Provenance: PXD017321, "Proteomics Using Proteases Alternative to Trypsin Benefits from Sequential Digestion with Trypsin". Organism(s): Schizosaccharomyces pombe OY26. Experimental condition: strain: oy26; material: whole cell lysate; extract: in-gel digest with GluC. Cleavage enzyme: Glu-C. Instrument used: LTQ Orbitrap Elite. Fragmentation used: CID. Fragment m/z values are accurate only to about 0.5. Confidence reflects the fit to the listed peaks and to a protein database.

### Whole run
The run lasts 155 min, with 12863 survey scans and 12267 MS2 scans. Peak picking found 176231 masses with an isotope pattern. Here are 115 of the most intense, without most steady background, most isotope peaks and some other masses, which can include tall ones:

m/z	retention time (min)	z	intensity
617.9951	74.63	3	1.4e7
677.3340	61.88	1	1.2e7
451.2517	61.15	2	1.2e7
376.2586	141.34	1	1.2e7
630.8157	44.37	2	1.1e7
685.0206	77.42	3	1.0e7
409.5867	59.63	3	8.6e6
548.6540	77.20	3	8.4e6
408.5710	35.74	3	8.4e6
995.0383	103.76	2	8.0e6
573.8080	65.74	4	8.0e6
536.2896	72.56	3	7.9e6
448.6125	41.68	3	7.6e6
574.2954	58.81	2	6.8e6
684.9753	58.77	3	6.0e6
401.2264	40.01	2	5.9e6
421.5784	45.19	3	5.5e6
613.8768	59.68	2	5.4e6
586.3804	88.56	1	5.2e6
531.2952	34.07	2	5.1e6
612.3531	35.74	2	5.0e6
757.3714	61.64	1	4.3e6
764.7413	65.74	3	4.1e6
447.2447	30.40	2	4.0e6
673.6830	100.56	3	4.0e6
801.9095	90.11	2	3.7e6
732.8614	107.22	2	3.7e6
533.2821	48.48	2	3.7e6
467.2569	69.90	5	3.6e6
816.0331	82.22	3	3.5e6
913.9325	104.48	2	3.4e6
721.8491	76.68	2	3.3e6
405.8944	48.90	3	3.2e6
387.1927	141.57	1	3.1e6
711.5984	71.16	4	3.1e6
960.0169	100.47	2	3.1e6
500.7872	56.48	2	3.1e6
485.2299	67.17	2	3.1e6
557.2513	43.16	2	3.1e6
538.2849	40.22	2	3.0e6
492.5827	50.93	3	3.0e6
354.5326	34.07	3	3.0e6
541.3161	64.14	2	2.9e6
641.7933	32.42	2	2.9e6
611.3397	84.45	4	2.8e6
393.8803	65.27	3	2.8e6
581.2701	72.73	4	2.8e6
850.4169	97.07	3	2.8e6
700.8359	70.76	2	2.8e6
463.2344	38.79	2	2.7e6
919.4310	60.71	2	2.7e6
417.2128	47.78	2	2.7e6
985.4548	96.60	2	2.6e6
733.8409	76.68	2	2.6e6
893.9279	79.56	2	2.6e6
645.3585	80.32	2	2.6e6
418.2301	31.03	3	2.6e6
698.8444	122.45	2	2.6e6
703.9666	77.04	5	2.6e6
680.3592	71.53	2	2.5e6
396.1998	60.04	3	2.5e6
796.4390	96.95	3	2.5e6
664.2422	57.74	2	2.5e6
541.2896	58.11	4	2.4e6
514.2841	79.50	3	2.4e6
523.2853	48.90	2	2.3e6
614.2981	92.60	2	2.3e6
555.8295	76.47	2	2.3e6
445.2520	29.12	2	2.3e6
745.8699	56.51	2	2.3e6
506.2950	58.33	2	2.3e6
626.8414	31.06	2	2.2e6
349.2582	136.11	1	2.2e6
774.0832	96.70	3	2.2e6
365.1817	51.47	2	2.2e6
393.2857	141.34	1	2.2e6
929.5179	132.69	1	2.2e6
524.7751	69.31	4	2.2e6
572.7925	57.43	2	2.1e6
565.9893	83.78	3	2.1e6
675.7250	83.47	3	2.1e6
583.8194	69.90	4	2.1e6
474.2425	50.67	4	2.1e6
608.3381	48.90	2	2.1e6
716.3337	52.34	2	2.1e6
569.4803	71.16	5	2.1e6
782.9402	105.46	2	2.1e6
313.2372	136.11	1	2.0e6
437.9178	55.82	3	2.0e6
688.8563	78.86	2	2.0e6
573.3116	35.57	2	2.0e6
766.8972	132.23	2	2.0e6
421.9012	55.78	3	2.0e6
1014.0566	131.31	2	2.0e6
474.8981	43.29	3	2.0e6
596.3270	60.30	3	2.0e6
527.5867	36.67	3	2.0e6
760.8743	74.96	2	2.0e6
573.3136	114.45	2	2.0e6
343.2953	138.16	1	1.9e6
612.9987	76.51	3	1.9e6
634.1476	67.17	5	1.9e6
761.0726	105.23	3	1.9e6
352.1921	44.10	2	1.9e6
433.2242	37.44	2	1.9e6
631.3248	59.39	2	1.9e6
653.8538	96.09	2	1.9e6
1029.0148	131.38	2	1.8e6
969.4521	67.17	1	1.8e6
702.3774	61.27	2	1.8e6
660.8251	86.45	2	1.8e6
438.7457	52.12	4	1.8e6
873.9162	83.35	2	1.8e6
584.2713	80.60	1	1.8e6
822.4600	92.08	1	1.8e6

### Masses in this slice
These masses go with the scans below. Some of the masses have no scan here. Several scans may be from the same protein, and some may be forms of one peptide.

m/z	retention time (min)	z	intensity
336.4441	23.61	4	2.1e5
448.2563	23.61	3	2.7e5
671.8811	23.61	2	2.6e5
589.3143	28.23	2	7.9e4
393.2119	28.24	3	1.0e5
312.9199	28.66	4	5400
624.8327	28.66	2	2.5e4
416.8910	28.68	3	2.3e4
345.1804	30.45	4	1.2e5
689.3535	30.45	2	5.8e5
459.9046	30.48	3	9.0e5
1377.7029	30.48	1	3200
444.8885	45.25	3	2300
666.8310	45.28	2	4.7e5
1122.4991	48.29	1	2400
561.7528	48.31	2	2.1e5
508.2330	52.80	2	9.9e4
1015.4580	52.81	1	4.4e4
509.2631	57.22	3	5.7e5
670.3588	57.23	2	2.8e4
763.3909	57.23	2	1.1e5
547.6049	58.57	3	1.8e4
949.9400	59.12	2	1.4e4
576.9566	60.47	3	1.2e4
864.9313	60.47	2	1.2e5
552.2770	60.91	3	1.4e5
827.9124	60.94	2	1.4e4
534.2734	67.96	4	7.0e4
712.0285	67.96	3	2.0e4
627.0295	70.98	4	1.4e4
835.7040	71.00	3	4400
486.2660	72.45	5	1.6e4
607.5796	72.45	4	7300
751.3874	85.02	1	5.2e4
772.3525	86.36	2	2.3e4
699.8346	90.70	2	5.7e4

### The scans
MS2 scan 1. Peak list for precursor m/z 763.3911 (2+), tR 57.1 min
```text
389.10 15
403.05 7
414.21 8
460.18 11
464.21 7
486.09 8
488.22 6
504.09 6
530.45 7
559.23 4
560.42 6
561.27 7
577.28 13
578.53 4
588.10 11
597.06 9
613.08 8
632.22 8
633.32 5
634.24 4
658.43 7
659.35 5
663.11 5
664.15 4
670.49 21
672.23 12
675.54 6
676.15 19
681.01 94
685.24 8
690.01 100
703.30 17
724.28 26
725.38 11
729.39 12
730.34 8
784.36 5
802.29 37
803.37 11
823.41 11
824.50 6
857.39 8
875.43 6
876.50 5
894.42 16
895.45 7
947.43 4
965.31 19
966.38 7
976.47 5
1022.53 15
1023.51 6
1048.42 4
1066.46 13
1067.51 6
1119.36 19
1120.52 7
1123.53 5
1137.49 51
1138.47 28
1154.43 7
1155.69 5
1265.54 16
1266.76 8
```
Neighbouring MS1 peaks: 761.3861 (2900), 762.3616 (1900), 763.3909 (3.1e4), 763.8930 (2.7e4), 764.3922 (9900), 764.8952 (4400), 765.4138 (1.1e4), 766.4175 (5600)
Assignments: y3 +KLE at 389.10, y4 +A at 460.18, y5 +T at 561.27, y6 +Y at 724.28, y7 +V at 823.41, y8 +A at 894.42, y9 +K at 1022.53, y10 +T at 1123.53, y11 2+ +T at 613.08, y12 2+ +D at 670.49, b4 at 403.05, b5 +T at 504.09, b6 +K at 632.22, b7 +A at 703.30, b8 +V at 802.29, b9 +Y at 965.31, b10 +T at 1066.46, b11 +A at 1137.49, b12 +K at 1265.54, b13 2+ +L at 690.01, b5-H2O at 486.09, b7-H2O at 685.24, b8-H2O at 784.36, b9-H2O at 947.43, b10-H2O at 1048.42, b11-H2O at 1119.36, b13-H2O 2+ at 681.01, y6 M+1 at 725.38, b8 M+1 at 803.37, y7 M+1 at 824.50, y8 M+1 at 895.45, b9 M+1 at 966.38, y9 M+1 at 1023.51, b10 M+1 at 1067.51, b11 M+1 at 1138.47
Proposed peptide: GEDTTKAVYTAKLE
ID confidence: confident
Protein: Heat shock protein homolog pss1 (pss1, O59838)

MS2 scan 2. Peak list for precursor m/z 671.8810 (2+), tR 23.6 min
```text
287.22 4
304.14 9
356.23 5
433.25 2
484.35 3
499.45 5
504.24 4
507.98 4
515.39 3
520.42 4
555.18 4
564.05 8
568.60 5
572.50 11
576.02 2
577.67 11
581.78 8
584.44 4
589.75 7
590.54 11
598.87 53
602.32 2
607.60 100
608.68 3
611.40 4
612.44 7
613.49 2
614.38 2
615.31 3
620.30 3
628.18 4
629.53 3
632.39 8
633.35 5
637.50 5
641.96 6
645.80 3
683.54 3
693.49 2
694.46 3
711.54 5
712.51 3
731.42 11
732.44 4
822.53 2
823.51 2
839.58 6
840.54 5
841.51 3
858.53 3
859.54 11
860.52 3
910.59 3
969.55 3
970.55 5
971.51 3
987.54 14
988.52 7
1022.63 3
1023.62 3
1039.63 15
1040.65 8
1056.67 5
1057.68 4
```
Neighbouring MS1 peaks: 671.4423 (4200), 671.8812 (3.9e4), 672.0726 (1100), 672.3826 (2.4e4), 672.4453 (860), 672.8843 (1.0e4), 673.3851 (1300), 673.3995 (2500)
Assignments: y2 +RE at 304.14, y3 +E at 433.25, y4 +A at 504.24, y5 +Q at 632.39, y6 +V at 731.42, y7 +K at 859.54, y8 +Q at 987.54, y9 2+ +R at 572.50, b3 +AKR at 356.23, b4 +Q at 484.35, b5 +K at 612.44, b6 +V at 711.54, b7 +Q at 839.58, b8 +A at 910.59, b9 +E at 1039.63, y2-NH3 at 287.22, y5-NH3 at 615.31, y8-H2O at 969.55, y8-NH3 at 970.55, b6-H2O at 693.49, b6-NH3 at 694.46, b7-NH3 at 822.53, b9-NH3 at 1022.63, a5 at 584.44, a6 at 683.54, b5 M+1 at 613.49, y6 M+1 at 732.44, y7 M+1 at 860.52, y8-NH3 M+1 at 971.51, y8 M+1 at 988.52, b9 M+1 at 1040.65
Proposed peptide: AKRQKVQAERE
ID confidence: confident
Protein: Heat shock protein homolog pss1 (pss1, O59838)

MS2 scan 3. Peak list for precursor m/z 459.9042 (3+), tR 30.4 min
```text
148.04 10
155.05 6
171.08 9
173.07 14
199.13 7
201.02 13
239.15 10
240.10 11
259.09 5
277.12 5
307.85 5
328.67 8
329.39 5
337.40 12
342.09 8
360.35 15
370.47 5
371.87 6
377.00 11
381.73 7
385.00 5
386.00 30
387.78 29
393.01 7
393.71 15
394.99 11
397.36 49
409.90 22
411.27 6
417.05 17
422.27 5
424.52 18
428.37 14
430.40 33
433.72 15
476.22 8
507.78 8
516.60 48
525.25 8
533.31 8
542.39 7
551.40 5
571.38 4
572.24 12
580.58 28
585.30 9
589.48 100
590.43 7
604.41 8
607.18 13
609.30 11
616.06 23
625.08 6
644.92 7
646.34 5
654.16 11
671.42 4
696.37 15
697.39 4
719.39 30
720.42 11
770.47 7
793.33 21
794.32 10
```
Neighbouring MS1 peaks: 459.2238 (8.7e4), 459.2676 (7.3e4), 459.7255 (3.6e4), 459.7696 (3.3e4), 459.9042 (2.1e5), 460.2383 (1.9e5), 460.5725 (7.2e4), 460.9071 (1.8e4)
Assignments: y1 +E at 148.04, y2 +E at 277.12, y5 +GKF at 609.30, y6 +S at 696.37, y7 +P at 793.33, y7 2+ at 397.36, y9 2+ +QK at 525.25, y10 2+ +K at 589.48, y11 2+ +E at 654.16, b2 +AE at 201.02, b5 +KQK at 585.30, b10 2+ at 551.40, b11 2+ +E at 616.06, y2-H2O at 259.09, a2 at 173.07, y6 M+1 at 697.39, y7 M+1 at 794.32
Proposed peptide: AEKQKPSGKFEE
ID confidence: confident
Protein: Heat shock protein homolog pss1 (pss1, O59838)

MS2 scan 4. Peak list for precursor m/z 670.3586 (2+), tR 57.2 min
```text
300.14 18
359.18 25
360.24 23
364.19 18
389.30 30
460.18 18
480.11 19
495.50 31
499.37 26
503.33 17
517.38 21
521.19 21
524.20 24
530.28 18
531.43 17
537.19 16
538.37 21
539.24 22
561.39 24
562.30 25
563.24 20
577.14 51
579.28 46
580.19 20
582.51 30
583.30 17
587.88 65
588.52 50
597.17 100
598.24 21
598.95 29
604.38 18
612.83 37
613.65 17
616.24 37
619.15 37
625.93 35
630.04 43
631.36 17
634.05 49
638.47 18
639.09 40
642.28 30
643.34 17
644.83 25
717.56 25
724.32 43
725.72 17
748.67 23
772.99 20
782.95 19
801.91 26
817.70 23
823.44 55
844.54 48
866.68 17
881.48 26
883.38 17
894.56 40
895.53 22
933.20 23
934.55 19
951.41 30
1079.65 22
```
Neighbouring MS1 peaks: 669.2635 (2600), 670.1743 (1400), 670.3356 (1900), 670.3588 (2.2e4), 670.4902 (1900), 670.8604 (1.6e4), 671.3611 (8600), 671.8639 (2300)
Relative to scan 1, this peptide measures about 186.07 Da lighter. The peaks in common include scan 1's y3, y4, y5, y6, y7, y8 and y11 2+. Moved by the same mass: scan 1's b8 to 616.24 (b6 here), b11 to 951.41 (b9 here), b12 to 1079.65 (b10 here).
Assignments: y3 +KLE at 389.30, y4 +A at 460.18, y5 +T at 561.39, y6 +Y at 724.32, y7 +V at 823.44, y8 +A at 894.56, y10 2+ +TK at 562.30, y11 2+ +T at 612.83, b6 at 616.24, b9 +YTA at 951.41, b10 +K at 1079.65, b3-H2O at 300.14, y8 M+1 at 895.53
Proposed peptide: DTTKAVYTAKLE
ID confidence: confident
Protein: Heat shock protein homolog pss1 (pss1, O59838)

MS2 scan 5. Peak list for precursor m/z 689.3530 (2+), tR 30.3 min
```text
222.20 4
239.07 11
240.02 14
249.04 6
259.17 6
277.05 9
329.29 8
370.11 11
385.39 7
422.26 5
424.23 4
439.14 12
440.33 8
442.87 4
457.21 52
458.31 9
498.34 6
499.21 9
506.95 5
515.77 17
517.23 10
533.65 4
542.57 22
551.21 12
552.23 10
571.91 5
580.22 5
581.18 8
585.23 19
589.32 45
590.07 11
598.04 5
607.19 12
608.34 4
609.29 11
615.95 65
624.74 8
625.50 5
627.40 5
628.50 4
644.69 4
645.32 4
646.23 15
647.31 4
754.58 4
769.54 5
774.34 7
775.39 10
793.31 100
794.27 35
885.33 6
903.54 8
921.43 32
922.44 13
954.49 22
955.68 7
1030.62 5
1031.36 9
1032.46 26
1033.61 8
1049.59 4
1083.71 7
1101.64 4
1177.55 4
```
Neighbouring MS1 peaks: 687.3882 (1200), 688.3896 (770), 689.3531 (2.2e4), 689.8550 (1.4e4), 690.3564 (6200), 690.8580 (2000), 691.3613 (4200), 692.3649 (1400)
The same neutral mass as scan 3, at another charge and at about the same time. The peaks in common include scan 3's b5, b11 2+, y2, y5, y7 and y10 2+.
Assignments: y2 +EE at 277.05, y3 +F at 424.23, y4 +K at 552.23, y5 +G at 609.29, y7 +PS at 793.31, y8 +K at 921.43, y9 +Q at 1049.59, y10 +K at 1177.55, y10 2+ at 589.32, b3 +AEK at 329.29, b4 +Q at 457.21, b5 +K at 585.23, b9 at 954.49, b10 +F at 1101.64, b11 2+ +E at 615.95, y7-H2O at 775.39, y9-NH3 at 1032.46, b4-H2O at 439.14, b10-H2O at 1083.71, b4 M+1 at 458.31, y7 M+1 at 794.27, y8 M+1 at 922.44, b9 M+1 at 955.68, y9-NH3 M+1 at 1033.61
Proposed peptide: AEKQKPSGKFEE
ID confidence: confident
Protein: Heat shock protein homolog pss1 (pss1, O59838)

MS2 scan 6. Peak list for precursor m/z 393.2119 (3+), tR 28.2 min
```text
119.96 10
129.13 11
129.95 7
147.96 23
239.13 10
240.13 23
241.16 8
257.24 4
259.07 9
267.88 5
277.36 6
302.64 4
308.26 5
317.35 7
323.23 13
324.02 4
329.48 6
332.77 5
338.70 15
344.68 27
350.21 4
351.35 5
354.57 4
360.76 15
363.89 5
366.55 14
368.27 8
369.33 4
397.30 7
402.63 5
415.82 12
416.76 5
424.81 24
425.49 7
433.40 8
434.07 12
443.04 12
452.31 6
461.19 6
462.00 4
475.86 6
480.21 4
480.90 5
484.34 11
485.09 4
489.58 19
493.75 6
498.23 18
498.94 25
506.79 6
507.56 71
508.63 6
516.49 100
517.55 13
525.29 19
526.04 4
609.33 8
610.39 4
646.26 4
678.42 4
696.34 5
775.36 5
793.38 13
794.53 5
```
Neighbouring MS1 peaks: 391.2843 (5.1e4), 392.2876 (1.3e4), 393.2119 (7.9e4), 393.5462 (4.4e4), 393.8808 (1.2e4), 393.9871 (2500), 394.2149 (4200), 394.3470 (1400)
Assignments: nothing assigned
Proposed peptide: unidentified

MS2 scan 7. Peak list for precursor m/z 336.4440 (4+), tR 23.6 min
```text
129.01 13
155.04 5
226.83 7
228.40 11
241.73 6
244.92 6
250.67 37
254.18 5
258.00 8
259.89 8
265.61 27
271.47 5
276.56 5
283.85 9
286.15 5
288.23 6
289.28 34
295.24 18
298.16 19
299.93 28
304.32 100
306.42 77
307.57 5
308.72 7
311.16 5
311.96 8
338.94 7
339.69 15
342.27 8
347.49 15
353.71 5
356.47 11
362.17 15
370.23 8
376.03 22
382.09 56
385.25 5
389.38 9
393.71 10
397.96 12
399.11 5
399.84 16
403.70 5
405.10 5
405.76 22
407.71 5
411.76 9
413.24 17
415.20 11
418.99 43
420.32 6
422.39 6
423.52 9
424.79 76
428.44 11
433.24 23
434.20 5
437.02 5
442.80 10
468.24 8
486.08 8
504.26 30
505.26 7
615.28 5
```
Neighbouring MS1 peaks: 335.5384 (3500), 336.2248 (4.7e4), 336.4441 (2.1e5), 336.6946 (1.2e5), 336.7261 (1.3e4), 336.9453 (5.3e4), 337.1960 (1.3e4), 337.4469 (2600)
Same neutral mass as scan 2, at another charge and at about the same time. The peaks in common include scan 2's y2, y3 and y4.
Assignments: y2 +RE at 304.32, y3 +E at 433.24, y4 +A at 504.26, y9 3+ at 382.09, y10 3+ +K at 424.79, b7 2+ at 420.32, b6-H2O 2+ or b9 3+ at 347.49, b6 2+ or b3 at 356.47, y3 M+1 at 434.20, y4 M+1 at 505.26
Proposed peptide: AKRQKVQAERE
ID confidence: confident
Protein: Heat shock protein homolog pss1 (pss1, O59838)

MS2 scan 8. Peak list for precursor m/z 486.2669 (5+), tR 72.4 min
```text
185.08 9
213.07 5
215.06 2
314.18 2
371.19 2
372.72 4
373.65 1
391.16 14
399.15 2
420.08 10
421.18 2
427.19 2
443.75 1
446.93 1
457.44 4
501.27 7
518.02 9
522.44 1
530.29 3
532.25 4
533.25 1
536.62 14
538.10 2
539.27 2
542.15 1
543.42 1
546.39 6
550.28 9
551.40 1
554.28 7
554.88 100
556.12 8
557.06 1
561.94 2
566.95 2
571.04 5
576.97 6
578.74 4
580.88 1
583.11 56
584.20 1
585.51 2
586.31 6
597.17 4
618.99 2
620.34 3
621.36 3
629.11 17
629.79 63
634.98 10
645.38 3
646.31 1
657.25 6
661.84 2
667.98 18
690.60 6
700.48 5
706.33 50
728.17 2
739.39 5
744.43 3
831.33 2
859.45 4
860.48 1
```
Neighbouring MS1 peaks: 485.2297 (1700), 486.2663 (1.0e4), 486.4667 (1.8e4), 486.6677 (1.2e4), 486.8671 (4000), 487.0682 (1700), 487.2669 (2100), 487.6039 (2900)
Assignments: y11 2+ at 629.79, y11 3+ at 420.08, y17 3+ at 667.98, b2 +VL at 213.07, b4 +VD at 427.19, b10 3+ at 391.16, b6-H2O at 621.36, a2 at 185.08, b13 2+ or y18 3+ at 706.33
Proposed peptide: VLVDVLKKC[Carbamidomethyl]DPSGNRRITLDE
ID confidence: probable
Protein: Uncharacterized calcium-binding protein C613.03 (SPCC613.03, O74903)

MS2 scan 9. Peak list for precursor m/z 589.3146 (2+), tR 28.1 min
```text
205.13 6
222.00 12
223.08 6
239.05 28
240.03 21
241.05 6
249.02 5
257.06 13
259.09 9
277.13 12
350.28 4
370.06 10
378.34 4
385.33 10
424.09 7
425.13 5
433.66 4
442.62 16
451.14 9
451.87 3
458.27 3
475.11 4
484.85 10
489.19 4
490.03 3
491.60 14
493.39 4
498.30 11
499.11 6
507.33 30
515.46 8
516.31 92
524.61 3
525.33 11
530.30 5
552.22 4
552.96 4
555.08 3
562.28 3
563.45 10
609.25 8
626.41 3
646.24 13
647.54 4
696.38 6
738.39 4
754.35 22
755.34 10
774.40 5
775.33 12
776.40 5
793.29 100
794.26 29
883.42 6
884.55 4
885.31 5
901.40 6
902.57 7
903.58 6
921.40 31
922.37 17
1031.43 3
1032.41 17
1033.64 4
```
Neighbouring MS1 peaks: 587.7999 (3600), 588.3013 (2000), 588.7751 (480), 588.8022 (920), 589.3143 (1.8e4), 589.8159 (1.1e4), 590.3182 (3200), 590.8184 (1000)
Compared with scan 3, this peptide measures about 200.08 Da lighter. Recurring here: scan 3's y2, y6, y7 and y9 2+. Moved by the same mass: scan 3's b5 to 385.33 (b3 here).
Assignments: y2 +EE at 277.13, y3 +F at 424.09, y6 +SGK at 696.38, y7 +P at 793.29, y8 +K at 921.40, y9 2+ +Q at 525.33, b2 +KQ at 257.06, b3 +K at 385.33, b6 +PSG at 626.41, b7 +K at 754.35, b8 +F at 901.40, y2-H2O at 259.09, y7-H2O at 775.33, y9-H2O at 1031.43, y9-NH3 at 1032.41, b2-H2O at 239.05, b8-H2O at 883.42, b7 M+1 at 755.34, y7-H2O M+1 at 776.40, y7 M+1 at 794.26, y8 M+1 at 922.37
Proposed peptide: KQKPSGKFEE
ID confidence: confident
Protein: Heat shock protein homolog pss1 (pss1, O59838)

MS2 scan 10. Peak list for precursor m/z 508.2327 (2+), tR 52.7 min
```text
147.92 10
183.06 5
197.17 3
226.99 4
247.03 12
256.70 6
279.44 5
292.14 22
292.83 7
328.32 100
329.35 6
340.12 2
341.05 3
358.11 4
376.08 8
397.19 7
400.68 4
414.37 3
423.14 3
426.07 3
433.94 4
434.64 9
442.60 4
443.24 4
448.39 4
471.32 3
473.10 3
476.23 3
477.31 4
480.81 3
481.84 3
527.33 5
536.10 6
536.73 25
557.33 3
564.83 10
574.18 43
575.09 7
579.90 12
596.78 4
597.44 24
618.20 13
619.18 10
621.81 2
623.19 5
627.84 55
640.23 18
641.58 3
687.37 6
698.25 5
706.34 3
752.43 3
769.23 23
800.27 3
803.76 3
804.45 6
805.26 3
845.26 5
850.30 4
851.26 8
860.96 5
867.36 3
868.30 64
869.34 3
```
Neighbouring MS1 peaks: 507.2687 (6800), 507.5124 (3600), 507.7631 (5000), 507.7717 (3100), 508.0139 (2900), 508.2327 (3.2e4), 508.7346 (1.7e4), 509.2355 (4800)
Assignments: y1 +E at 147.92, y2 +V at 247.03, y3 +E at 376.08, y5 +NE at 619.18, y7 +PE at 845.26, b4 at 397.19, b6 +NE at 640.23, b7 +E at 769.23, b8 +V at 868.30, y3-H2O at 358.11, b6-NH3 at 623.19, b8-H2O at 850.30, b8-NH3 at 851.26, b8 M+1 at 869.34
Proposed peptide: VAPENEEVE
ID confidence: probable
Protein: Heat shock protein homolog pss1 (pss1, O59838)

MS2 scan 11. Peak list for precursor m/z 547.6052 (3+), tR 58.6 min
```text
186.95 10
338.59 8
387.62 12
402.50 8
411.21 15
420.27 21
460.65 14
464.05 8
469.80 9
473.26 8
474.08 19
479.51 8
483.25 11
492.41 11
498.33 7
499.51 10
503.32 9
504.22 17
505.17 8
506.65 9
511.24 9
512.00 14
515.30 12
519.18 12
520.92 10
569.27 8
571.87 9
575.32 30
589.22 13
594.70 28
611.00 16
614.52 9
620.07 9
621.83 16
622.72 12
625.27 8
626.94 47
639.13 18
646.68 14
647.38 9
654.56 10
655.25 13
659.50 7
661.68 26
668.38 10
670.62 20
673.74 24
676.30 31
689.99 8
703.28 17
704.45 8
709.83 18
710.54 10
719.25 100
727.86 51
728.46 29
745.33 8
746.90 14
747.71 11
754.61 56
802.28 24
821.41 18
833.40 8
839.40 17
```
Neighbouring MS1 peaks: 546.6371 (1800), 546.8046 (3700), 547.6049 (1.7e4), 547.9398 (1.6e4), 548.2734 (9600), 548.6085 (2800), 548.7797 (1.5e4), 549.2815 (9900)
Against scan 1, the neutral mass is about 115.03 Da heavier. Shared peaks include scan 1's b7, b8 and b13 2+. Moved by the same mass, divided by the ion's charge: scan 1's y3 to 504.22 (y4 here), y4 to 575.32 (y5 here), y5 to 676.30 (y6 here), y6 to 839.40 (y7 here), y12 2+ to 727.86 (y13 2+ here).
Assignments: y4 at 504.22, y5 +A at 575.32, y6 +T at 676.30, y7 +Y at 839.40, y7 2+ at 420.27, y8 2+ +V at 469.80, y11 2+ +TKA at 620.07, y13 2+ +DT at 727.86, b2 +GE at 186.95, b7 at 703.28, b8 +V at 802.28, b9 2+ +Y at 483.25, b13 2+ at 689.99, b14 2+ +E at 754.61, b7 M+1 at 704.45
Proposed peptide: GEDTTKAVYTAKLED
ID confidence: confident
Protein: Heat shock protein homolog pss1 (pss1, O59838)

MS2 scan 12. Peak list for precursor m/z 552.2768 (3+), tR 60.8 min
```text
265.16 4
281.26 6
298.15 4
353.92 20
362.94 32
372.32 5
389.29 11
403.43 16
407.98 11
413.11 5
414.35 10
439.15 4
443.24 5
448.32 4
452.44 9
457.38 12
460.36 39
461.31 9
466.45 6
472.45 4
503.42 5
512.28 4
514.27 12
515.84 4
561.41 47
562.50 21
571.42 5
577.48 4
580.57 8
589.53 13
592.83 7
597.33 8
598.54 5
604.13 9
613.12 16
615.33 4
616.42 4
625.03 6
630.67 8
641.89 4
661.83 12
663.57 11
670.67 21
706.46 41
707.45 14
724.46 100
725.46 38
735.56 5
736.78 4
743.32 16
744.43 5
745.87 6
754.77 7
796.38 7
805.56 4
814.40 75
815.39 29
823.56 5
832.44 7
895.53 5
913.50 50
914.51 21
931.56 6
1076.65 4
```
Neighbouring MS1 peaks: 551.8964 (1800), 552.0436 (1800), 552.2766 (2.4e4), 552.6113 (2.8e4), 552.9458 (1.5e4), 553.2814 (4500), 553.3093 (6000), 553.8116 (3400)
Relative to scan 1, the neutral mass is about 129.04 Da heavier. Shared peaks include that scan's y3, y4, y5, y6, y7, y11 2+ and y12 2+. Shifted by that mass: that scan's b7 to 832.44 (b8 here), b8 to 931.56 (b9 here).
Assignments: y3 +KLE at 389.29, y4 +A at 460.36, y5 +T at 561.41, y5 2+ at 281.26, y6 +Y at 724.46, y6 2+ at 362.94, y7 +V at 823.56, y11 2+ at 613.12, y12 2+ +D at 670.67, b8 at 832.44, b9 +V at 931.56, b9 2+ at 466.45, y6-H2O at 706.46, y11-H2O 2+ at 604.13, b3-H2O at 298.15, b4-H2O at 413.11, b5-H2O at 514.27, b6-H2O at 615.33, b7-H2O at 743.32, b8-H2O at 814.40, b8-H2O 2+ at 407.98, b9-H2O at 913.50, b9-H2O 2+ at 457.38, b11-H2O 2+ at 589.53, y4 M+1 at 461.31, y6-H2O M+1 at 707.45, y6 M+1 at 725.46, b7-H2O M+1 at 744.43, b8-H2O M+1 at 815.39, b9-H2O M+1 at 914.51
Proposed peptide: EGEDTTKAVYTAKLE
ID confidence: confident
Protein: Heat shock protein homolog pss1 (pss1, O59838)

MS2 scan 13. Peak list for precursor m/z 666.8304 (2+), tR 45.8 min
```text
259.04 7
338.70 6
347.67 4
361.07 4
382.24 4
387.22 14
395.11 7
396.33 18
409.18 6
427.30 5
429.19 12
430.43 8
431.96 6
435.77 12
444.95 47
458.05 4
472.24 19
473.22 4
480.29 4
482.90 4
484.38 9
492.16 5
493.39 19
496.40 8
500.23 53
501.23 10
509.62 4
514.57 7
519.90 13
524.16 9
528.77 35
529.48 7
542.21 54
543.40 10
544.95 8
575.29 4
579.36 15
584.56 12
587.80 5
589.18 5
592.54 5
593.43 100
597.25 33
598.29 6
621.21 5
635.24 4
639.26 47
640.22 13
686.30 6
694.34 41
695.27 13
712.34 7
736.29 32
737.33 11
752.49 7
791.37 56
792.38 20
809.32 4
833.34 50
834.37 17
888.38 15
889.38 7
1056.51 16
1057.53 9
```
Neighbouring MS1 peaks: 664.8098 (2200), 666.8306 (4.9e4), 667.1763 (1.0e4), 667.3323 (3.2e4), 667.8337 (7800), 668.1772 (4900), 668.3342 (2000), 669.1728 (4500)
Assignments: y5 at 542.21, y6 +P at 639.26, y7 +P at 736.29, y8 +P at 833.34, y12 2+ at 587.80, b5 at 429.19, b6 +A at 500.23, b7 +P at 597.25, b8 +P at 694.34, b9 +P at 791.37, b9 2+ at 396.33, b10 +P at 888.38, b11 2+ +P at 493.39, b12 +A at 1056.51, b12 2+ at 528.77, b13 2+ +E at 593.43, y2-H2O at 259.04, y5-H2O at 524.16, y6-H2O at 621.21, a6 at 472.24, b6 M+1 at 501.23, y5 M+1 at 543.40, b7 M+1 at 598.29, y6 M+1 at 640.22, b8 M+1 at 695.27, y7 M+1 at 737.33, b9 M+1 at 792.38, y8 M+1 at 834.37, b10 M+1 at 889.38, b12 M+1 at 1057.53
Proposed peptide: GTGGRAPPPPPAEE
ID confidence: confident
Protein: Heat shock protein homolog pss1 (pss1, O59838)

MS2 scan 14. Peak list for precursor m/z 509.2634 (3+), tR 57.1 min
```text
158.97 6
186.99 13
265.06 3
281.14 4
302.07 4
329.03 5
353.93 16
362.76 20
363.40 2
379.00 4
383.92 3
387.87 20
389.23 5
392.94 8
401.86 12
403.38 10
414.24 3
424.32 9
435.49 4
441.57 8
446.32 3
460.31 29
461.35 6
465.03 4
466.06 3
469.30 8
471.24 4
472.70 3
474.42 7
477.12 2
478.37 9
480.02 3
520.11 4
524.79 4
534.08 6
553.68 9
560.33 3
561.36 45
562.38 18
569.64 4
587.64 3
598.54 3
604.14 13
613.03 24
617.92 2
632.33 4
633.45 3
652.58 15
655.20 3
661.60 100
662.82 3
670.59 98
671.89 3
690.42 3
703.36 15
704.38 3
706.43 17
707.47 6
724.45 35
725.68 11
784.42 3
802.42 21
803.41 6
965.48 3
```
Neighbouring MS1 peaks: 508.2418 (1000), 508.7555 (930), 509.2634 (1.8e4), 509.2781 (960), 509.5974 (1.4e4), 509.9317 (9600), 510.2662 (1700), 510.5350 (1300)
The same neutral mass as scan 1, at another charge and at about the same time. The peaks in common include scan 1's b8, b9, y3, y4, y5, y6, y11 2+ and y12 2+.
Assignments: y3 +KLE at 389.23, y4 +A at 460.31, y5 +T at 561.36, y6 +Y at 724.45, y6 2+ at 362.76, y11 2+ at 613.03, y12 2+ +D at 670.59, b2 +GE at 186.99, b3 +D at 302.07, b6 +TTK at 632.33, b7 +A at 703.36, b8 +V at 802.42, b8 2+ at 401.86, b9 +Y at 965.48, y6-H2O at 706.43, y12-H2O 2+ at 661.60, b8-H2O at 784.42, y4 M+1 at 461.35, b7 M+1 at 704.38, b8 M+1 at 803.41
Proposed peptide: GEDTTKAVYTAKLE
ID confidence: confident
Protein: Heat shock protein homolog pss1 (pss1, O59838)

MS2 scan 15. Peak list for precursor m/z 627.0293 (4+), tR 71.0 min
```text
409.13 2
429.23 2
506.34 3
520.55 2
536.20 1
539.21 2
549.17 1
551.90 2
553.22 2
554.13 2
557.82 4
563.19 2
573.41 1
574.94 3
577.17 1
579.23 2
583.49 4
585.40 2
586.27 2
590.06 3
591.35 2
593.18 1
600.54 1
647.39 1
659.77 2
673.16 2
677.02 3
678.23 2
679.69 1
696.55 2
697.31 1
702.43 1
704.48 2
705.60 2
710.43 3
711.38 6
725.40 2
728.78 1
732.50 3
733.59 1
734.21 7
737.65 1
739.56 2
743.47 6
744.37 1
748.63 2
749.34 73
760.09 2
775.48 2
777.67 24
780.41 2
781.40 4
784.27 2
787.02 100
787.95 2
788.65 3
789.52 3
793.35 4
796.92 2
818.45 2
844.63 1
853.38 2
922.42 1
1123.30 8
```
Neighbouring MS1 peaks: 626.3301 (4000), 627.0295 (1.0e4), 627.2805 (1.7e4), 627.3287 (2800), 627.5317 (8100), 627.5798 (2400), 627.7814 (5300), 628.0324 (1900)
Assignments: y7 at 853.38, b9 2+ at 506.34, b12 2+ +PDE at 677.02, b20 3+ at 787.02, b5-H2O at 579.23, b19 3+ or b7-H2O at 749.34
Proposed peptide: KYHPAGLDEPDENWNHPEDIE
ID confidence: confident
Protein: Uncharacterized calcium-binding protein C613.03 (SPCC613.03, O74903)

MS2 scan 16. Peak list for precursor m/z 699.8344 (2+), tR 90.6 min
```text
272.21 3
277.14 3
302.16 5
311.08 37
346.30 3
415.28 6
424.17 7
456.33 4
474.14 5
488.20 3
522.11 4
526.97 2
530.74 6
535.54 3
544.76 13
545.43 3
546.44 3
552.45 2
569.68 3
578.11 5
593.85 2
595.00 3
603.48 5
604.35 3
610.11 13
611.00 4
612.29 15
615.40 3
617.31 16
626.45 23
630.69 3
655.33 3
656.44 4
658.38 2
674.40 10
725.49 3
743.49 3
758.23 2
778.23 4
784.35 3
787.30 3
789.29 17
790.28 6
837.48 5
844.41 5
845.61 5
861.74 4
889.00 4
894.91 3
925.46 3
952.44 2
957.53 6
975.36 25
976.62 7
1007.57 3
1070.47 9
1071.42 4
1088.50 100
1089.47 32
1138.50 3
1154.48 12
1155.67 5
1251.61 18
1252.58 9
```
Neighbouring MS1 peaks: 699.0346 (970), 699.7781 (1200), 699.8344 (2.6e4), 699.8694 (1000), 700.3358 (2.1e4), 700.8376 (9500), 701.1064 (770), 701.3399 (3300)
Assignments: y2 +YE at 311.08, y3 +L at 424.17, y4 +W at 610.11, y7 +AED at 925.46, y9 +TK at 1154.48, b4 at 474.14, b6 +AE at 674.40, b7 +D at 789.29, b8 +W at 975.36, b9 +L at 1088.50, b9 2+ at 544.76, b10 +Y at 1251.61, b10 2+ at 626.45, b4-H2O at 456.33, b9-H2O at 1070.47, b10-H2O 2+ at 617.31, y4 M+1 at 611.00, b7 M+1 at 790.28, b9 M+1 at 1089.47, y9 M+1 at 1155.67, b10 M+1 at 1252.58
Proposed peptide: MLTKAEDWLYE
ID confidence: confident
Protein: Heat shock protein homolog pss1 (pss1, O59838)

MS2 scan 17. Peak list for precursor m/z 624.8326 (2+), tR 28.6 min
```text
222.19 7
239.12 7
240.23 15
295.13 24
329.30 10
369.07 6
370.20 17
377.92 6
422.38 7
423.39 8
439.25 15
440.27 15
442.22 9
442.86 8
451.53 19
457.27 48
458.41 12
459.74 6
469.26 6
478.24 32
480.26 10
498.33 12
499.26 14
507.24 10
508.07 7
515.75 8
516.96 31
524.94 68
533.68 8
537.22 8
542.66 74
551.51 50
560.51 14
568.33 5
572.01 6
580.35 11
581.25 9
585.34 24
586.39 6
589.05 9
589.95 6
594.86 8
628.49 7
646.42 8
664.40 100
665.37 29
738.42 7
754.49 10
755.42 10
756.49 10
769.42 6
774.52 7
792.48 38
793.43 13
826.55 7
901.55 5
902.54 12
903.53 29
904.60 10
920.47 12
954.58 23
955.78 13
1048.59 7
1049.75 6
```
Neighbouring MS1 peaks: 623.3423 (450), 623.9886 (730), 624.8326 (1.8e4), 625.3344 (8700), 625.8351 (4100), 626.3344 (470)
Relative to scan 3, the neutral mass is about 129.04 Da lighter. Shared peaks include scan 3's b5 and b10 2+. Moved by the same mass, divided by the ion's charge: that scan's y5 to 480.26 (y4 here), y7 to 664.40 (y6 here), y10 2+ to 524.94 (y9 2+ here).
Assignments: y2 +FE at 295.13, y3 +K at 423.39, y4 +G at 480.26, y6 +PS at 664.40, y7 +K at 792.48, y8 +Q at 920.47, y9 +K at 1048.59, y9 2+ at 524.94, b3 +AEK at 329.30, b4 +Q at 457.27, b5 +K at 585.34, b7 +PS at 769.42, b8 +G at 826.55, b9 +K at 954.58, b10 2+ +F at 551.51, y7-H2O at 774.52, y8-H2O at 902.54, y8-NH3 at 903.53, b4-H2O at 439.25, b4-NH3 at 440.27, b5-NH3 at 568.33, b4 M+1 at 458.41, b5 M+1 at 586.39, y7 M+1 at 793.43, y8-NH3 M+1 at 904.60, y9 M+1 at 1049.75
Proposed peptide: AEKQKPSGKFE
ID confidence: confident
Protein: Heat shock protein homolog pss1 (pss1, O59838)

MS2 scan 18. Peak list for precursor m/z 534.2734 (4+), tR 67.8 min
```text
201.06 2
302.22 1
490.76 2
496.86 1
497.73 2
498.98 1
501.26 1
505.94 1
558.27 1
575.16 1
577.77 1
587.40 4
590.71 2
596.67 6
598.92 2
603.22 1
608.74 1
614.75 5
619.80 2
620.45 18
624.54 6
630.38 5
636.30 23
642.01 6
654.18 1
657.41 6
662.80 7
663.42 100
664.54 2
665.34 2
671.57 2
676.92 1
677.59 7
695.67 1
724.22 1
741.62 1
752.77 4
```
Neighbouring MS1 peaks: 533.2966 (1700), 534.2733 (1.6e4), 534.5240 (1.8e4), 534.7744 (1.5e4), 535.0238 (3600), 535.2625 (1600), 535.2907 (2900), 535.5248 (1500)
Assignments: y16 3+ at 636.30, b11 2+ at 620.45, b17 3+ at 663.42, a2 at 201.06
Proposed peptide: DLM[Oxidation]RVGGPIRQRYLDAEE
ID confidence: probable
Protein: Heat shock protein homolog pss1 (pss1, O59838)

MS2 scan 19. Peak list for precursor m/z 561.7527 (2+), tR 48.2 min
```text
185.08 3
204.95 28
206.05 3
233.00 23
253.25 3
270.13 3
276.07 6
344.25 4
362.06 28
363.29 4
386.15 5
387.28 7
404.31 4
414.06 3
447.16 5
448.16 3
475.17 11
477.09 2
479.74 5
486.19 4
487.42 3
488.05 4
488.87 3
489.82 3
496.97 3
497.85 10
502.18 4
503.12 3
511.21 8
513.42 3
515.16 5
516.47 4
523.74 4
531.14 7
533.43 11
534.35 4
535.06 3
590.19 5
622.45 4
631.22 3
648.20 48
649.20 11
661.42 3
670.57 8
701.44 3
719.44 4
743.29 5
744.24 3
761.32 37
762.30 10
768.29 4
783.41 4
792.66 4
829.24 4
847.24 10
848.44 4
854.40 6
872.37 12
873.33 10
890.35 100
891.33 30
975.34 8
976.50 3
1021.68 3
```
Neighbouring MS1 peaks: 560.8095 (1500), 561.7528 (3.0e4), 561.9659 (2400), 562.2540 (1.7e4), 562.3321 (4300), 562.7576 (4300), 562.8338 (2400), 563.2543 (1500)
Assignments: y2 +KE at 276.07, y5 +DEQ at 648.20, y6 +I at 761.32, y7 +E at 890.35, y8 2+ +M at 511.21, b2 +TM at 233.00, b3 +E at 362.06, b4 +I at 475.17, b5 +D at 590.19, b7 +EQ at 847.24, b8 +K at 975.34, y3-H2O at 386.15, y4-H2O at 515.16, y5-NH3 at 631.22, y6-H2O at 743.29, y7-H2O at 872.37, b7-H2O at 829.24, a2 at 204.95, a4 at 447.16, y5 M+1 at 649.20, y6 M+1 at 762.30, y7 M+1 at 891.33, b8 M+1 at 976.50
Proposed peptide: TMEIDEQKE
ID confidence: confident
Protein: Heat shock protein homolog pss1 (pss1, O59838)

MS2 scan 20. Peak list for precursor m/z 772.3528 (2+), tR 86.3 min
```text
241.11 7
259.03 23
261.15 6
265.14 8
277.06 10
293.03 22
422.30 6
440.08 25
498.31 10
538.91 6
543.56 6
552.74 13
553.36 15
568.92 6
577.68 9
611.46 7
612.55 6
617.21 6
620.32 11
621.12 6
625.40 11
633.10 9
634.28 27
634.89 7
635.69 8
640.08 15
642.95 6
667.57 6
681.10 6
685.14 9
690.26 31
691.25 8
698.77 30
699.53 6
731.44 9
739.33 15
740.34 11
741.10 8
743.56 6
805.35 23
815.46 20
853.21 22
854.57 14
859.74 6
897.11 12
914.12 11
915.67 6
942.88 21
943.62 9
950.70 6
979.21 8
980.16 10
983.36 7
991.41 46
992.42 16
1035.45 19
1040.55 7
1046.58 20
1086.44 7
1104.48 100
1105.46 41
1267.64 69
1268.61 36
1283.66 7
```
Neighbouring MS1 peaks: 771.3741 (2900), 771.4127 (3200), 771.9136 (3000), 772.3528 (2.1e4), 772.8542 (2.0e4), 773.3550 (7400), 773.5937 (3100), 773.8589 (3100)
Assignments: y2 +EE at 277.06, y3 +Y at 440.08, y4 +L at 553.36, y5 +W at 739.33, y6 +D at 854.57, y7 +E at 983.36, y10 +TKA at 1283.66, b2 +M[Oxidation]L at 261.15, b6 at 690.26, b7 +D at 805.35, b8 +W at 991.41, b9 +L at 1104.48, b9 2+ at 552.74, b10 +Y at 1267.64, y2-H2O at 259.03, b9-H2O at 1086.44, y11 2+ or b11 2+ at 698.77, b6 M+1 at 691.25, b8 M+1 at 992.42, b9 M+1 at 1105.46, b10 M+1 at 1268.61
Proposed peptide: M[Oxidation]LTKAEDWLYEE
ID confidence: confident
Protein: Heat shock protein homolog pss1 (pss1, O59838)

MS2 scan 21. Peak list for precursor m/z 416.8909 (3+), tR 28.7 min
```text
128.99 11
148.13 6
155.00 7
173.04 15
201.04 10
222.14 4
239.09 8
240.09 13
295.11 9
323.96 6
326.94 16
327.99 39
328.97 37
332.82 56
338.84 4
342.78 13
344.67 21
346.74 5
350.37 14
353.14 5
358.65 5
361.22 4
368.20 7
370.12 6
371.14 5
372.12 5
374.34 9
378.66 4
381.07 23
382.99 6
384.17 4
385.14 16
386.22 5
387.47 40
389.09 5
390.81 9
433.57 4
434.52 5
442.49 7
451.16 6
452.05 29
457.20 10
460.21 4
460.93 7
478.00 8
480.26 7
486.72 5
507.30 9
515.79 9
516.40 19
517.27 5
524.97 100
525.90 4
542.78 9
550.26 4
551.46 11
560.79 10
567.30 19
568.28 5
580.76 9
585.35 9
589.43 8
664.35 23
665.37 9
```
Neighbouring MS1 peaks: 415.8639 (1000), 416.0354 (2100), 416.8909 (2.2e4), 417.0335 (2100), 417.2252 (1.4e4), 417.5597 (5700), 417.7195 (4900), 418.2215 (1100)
The same neutral mass as scan 17, at another charge and at about the same time. Recurring here: scan 17's b4, b5, b10 2+, y2, y4, y6 and y9 2+.
Assignments: y1 +E at 148.13, y2 +F at 295.11, y4 +GK at 480.26, y5 +S at 567.30, y6 +P at 664.35, y6 2+ at 332.82, y8 2+ +QK at 460.93, y9 2+ +K at 524.97, y9 3+ at 350.37, y10 2+ +E at 589.43, b2 +AE at 201.04, b4 +KQ at 457.20, b5 +K at 585.35, b7 2+ +PS at 385.14, b10 2+ +GKF at 551.46, a2 at 173.04, y6 M+1 at 665.37
Proposed peptide: AEKQKPSGKFE
ID confidence: confident
Protein: Heat shock protein homolog pss1 (pss1, O59838)

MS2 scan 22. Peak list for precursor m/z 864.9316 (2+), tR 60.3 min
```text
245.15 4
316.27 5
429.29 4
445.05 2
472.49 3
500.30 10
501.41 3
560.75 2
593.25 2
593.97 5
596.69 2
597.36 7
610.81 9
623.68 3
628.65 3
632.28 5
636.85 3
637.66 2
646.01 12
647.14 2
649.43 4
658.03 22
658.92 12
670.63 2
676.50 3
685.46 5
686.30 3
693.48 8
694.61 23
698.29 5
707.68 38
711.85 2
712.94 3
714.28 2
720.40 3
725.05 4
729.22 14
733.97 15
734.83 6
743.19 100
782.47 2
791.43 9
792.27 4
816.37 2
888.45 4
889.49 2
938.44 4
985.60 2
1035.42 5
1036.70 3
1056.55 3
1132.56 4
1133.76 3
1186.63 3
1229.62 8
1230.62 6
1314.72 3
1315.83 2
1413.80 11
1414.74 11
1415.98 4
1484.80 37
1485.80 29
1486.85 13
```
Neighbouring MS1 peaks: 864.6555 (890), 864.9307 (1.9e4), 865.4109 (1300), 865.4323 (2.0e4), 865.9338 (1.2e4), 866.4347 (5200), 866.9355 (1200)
Relative to scan 13, the neutral mass is about 396.20 Da heavier. The peaks in common include scan 13's b5, b6, b7, b9, b10 and b12. Shifted by that mass: scan 13's y5 to 938.44 (y9 here), y7 to 1132.56 (y11 here), y8 to 1229.62 (y12 here).
Assignments: y3 +APE at 316.27, y9 at 938.44, y11 +PP at 1132.56, y12 +P at 1229.62, y14 2+ +RA at 729.22, b5 at 429.29, b6 +A at 500.30, b7 +P at 597.36, b9 +PP at 791.43, b10 +P at 888.45, b11 +P at 985.60, b12 +A at 1056.55, b14 +EE at 1314.72, b14 2+ at 658.03, b15 +V at 1413.80, b15 2+ at 707.68, b16 +A at 1484.80, b16 2+ at 743.19, b8-H2O at 676.50, b16-H2O 2+ at 733.97, b6 M+1 at 501.41, b9 M+1 at 792.27, b10 M+1 at 889.49, y11 M+1 at 1133.76, y12 M+1 at 1230.62, b14 M+1 at 1315.83, b15 M+1 at 1414.74, b16 M+1 at 1485.80
Proposed peptide: GTGGRAPPPPPAEEVAPE
ID confidence: confident
Protein: Heat shock protein homolog pss1 (pss1, O59838)

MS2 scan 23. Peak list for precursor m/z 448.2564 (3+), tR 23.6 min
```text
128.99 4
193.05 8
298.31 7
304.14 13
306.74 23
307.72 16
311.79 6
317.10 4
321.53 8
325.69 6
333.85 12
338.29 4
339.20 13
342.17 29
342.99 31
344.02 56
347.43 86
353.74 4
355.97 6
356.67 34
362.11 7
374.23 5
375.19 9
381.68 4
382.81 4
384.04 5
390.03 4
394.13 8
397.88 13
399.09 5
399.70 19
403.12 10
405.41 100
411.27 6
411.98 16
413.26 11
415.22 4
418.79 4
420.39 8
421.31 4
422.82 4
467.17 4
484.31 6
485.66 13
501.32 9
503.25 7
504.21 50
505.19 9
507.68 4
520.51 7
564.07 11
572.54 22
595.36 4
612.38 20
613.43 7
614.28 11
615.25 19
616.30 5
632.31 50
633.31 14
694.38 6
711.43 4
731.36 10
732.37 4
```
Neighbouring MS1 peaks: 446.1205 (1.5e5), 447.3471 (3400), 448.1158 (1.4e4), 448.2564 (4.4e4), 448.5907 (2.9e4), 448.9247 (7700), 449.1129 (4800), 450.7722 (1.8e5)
The same neutral mass as scan 2, in a different charge state and at about the same time. Shared peaks include scan 2's b4, b5, b6, y2, y4, y5, y6 and y9 2+.
Assignments: y2 +RE at 304.14, y4 +AE at 504.21, y5 +Q at 632.31, y6 +V at 731.36, y9 2+ +RQK at 572.54, b4 at 484.31, b5 +K at 612.38, b5 2+ at 306.74, b6 +V at 711.43, b6 2+ at 356.67, b7 2+ +Q at 420.39, y3-H2O at 415.22, y5-H2O at 614.28, y5-NH3 at 615.25, b3-H2O at 338.29, b3-NH3 at 339.20, b5-NH3 at 595.36, b9 3+ or b6-H2O 2+ at 347.43, y4 M+1 at 505.19, b5 M+1 at 613.43, y5-NH3 M+1 at 616.30, y5 M+1 at 633.31, y6 M+1 at 732.37
Proposed peptide: AKRQKVQAERE
ID confidence: confident
Protein: Heat shock protein homolog pss1 (pss1, O59838)

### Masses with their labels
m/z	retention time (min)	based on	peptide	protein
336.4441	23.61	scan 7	AKRQKVQAERE	pss1
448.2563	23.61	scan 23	AKRQKVQAERE	pss1
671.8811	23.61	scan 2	AKRQKVQAERE	pss1
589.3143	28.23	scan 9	KQKPSGKFEE	pss1
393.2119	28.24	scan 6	unknown	-
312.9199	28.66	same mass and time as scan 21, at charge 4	AEKQKPSGKFE	pss1
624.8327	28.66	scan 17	AEKQKPSGKFE	pss1
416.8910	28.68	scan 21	AEKQKPSGKFE	pss1
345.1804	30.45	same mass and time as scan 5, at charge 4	AEKQKPSGKFEE	pss1
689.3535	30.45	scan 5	AEKQKPSGKFEE	pss1
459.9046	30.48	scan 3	AEKQKPSGKFEE	pss1
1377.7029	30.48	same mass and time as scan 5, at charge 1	AEKQKPSGKFEE	pss1
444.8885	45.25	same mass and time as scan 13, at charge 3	GTGGRAPPPPPAEE	pss1
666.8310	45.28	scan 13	GTGGRAPPPPPAEE	pss1
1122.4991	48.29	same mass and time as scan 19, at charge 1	TMEIDEQKE	pss1
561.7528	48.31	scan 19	TMEIDEQKE	pss1
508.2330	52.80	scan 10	VAPENEEVE	pss1
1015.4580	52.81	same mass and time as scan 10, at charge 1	VAPENEEVE	pss1
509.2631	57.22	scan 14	GEDTTKAVYTAKLE	pss1
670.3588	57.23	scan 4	DTTKAVYTAKLE	pss1
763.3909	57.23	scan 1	GEDTTKAVYTAKLE	pss1
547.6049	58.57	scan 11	GEDTTKAVYTAKLED	pss1
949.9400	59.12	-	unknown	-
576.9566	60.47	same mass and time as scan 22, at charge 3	GTGGRAPPPPPAEEVAPE	pss1
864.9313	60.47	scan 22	GTGGRAPPPPPAEEVAPE	pss1
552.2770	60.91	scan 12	EGEDTTKAVYTAKLE	pss1
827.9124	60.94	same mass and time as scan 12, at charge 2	EGEDTTKAVYTAKLE	pss1
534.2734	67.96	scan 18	DLM[Oxidation]RVGGPIRQRYLDAEE	pss1
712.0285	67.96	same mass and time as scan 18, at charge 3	DLM[Oxidation]RVGGPIRQRYLDAEE	pss1
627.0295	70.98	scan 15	KYHPAGLDEPDENWNHPEDIE	SPCC613.03
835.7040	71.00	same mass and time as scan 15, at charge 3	KYHPAGLDEPDENWNHPEDIE	SPCC613.03
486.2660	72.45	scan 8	VLVDVLKKC[Carbamidomethyl]DPSGNRRITLDE	SPCC613.03
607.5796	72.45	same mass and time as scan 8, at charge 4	VLVDVLKKC[Carbamidomethyl]DPSGNRRITLDE	SPCC613.03
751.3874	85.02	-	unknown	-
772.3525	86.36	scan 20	M[Oxidation]LTKAEDWLYEE	pss1
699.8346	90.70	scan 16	MLTKAEDWLYE	pss1

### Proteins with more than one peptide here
- Scans 1, 2, 3, 4, 5, 7, 9, 10, 11, 12, 13, 14, 16, 17, 18, 19, 20, 21, 22 and 23: 15 peptides of Heat shock protein homolog pss1 (pss1, O59838). These scans cover residues 613-667 and 677-720 of its 720 residues.
- Scans 8 and 15: 2 peptides of Uncharacterized calcium-binding protein C613.03 (SPCC613.03, O74903). These scans cover residues 78-98 and 132-152 of its 189 residues.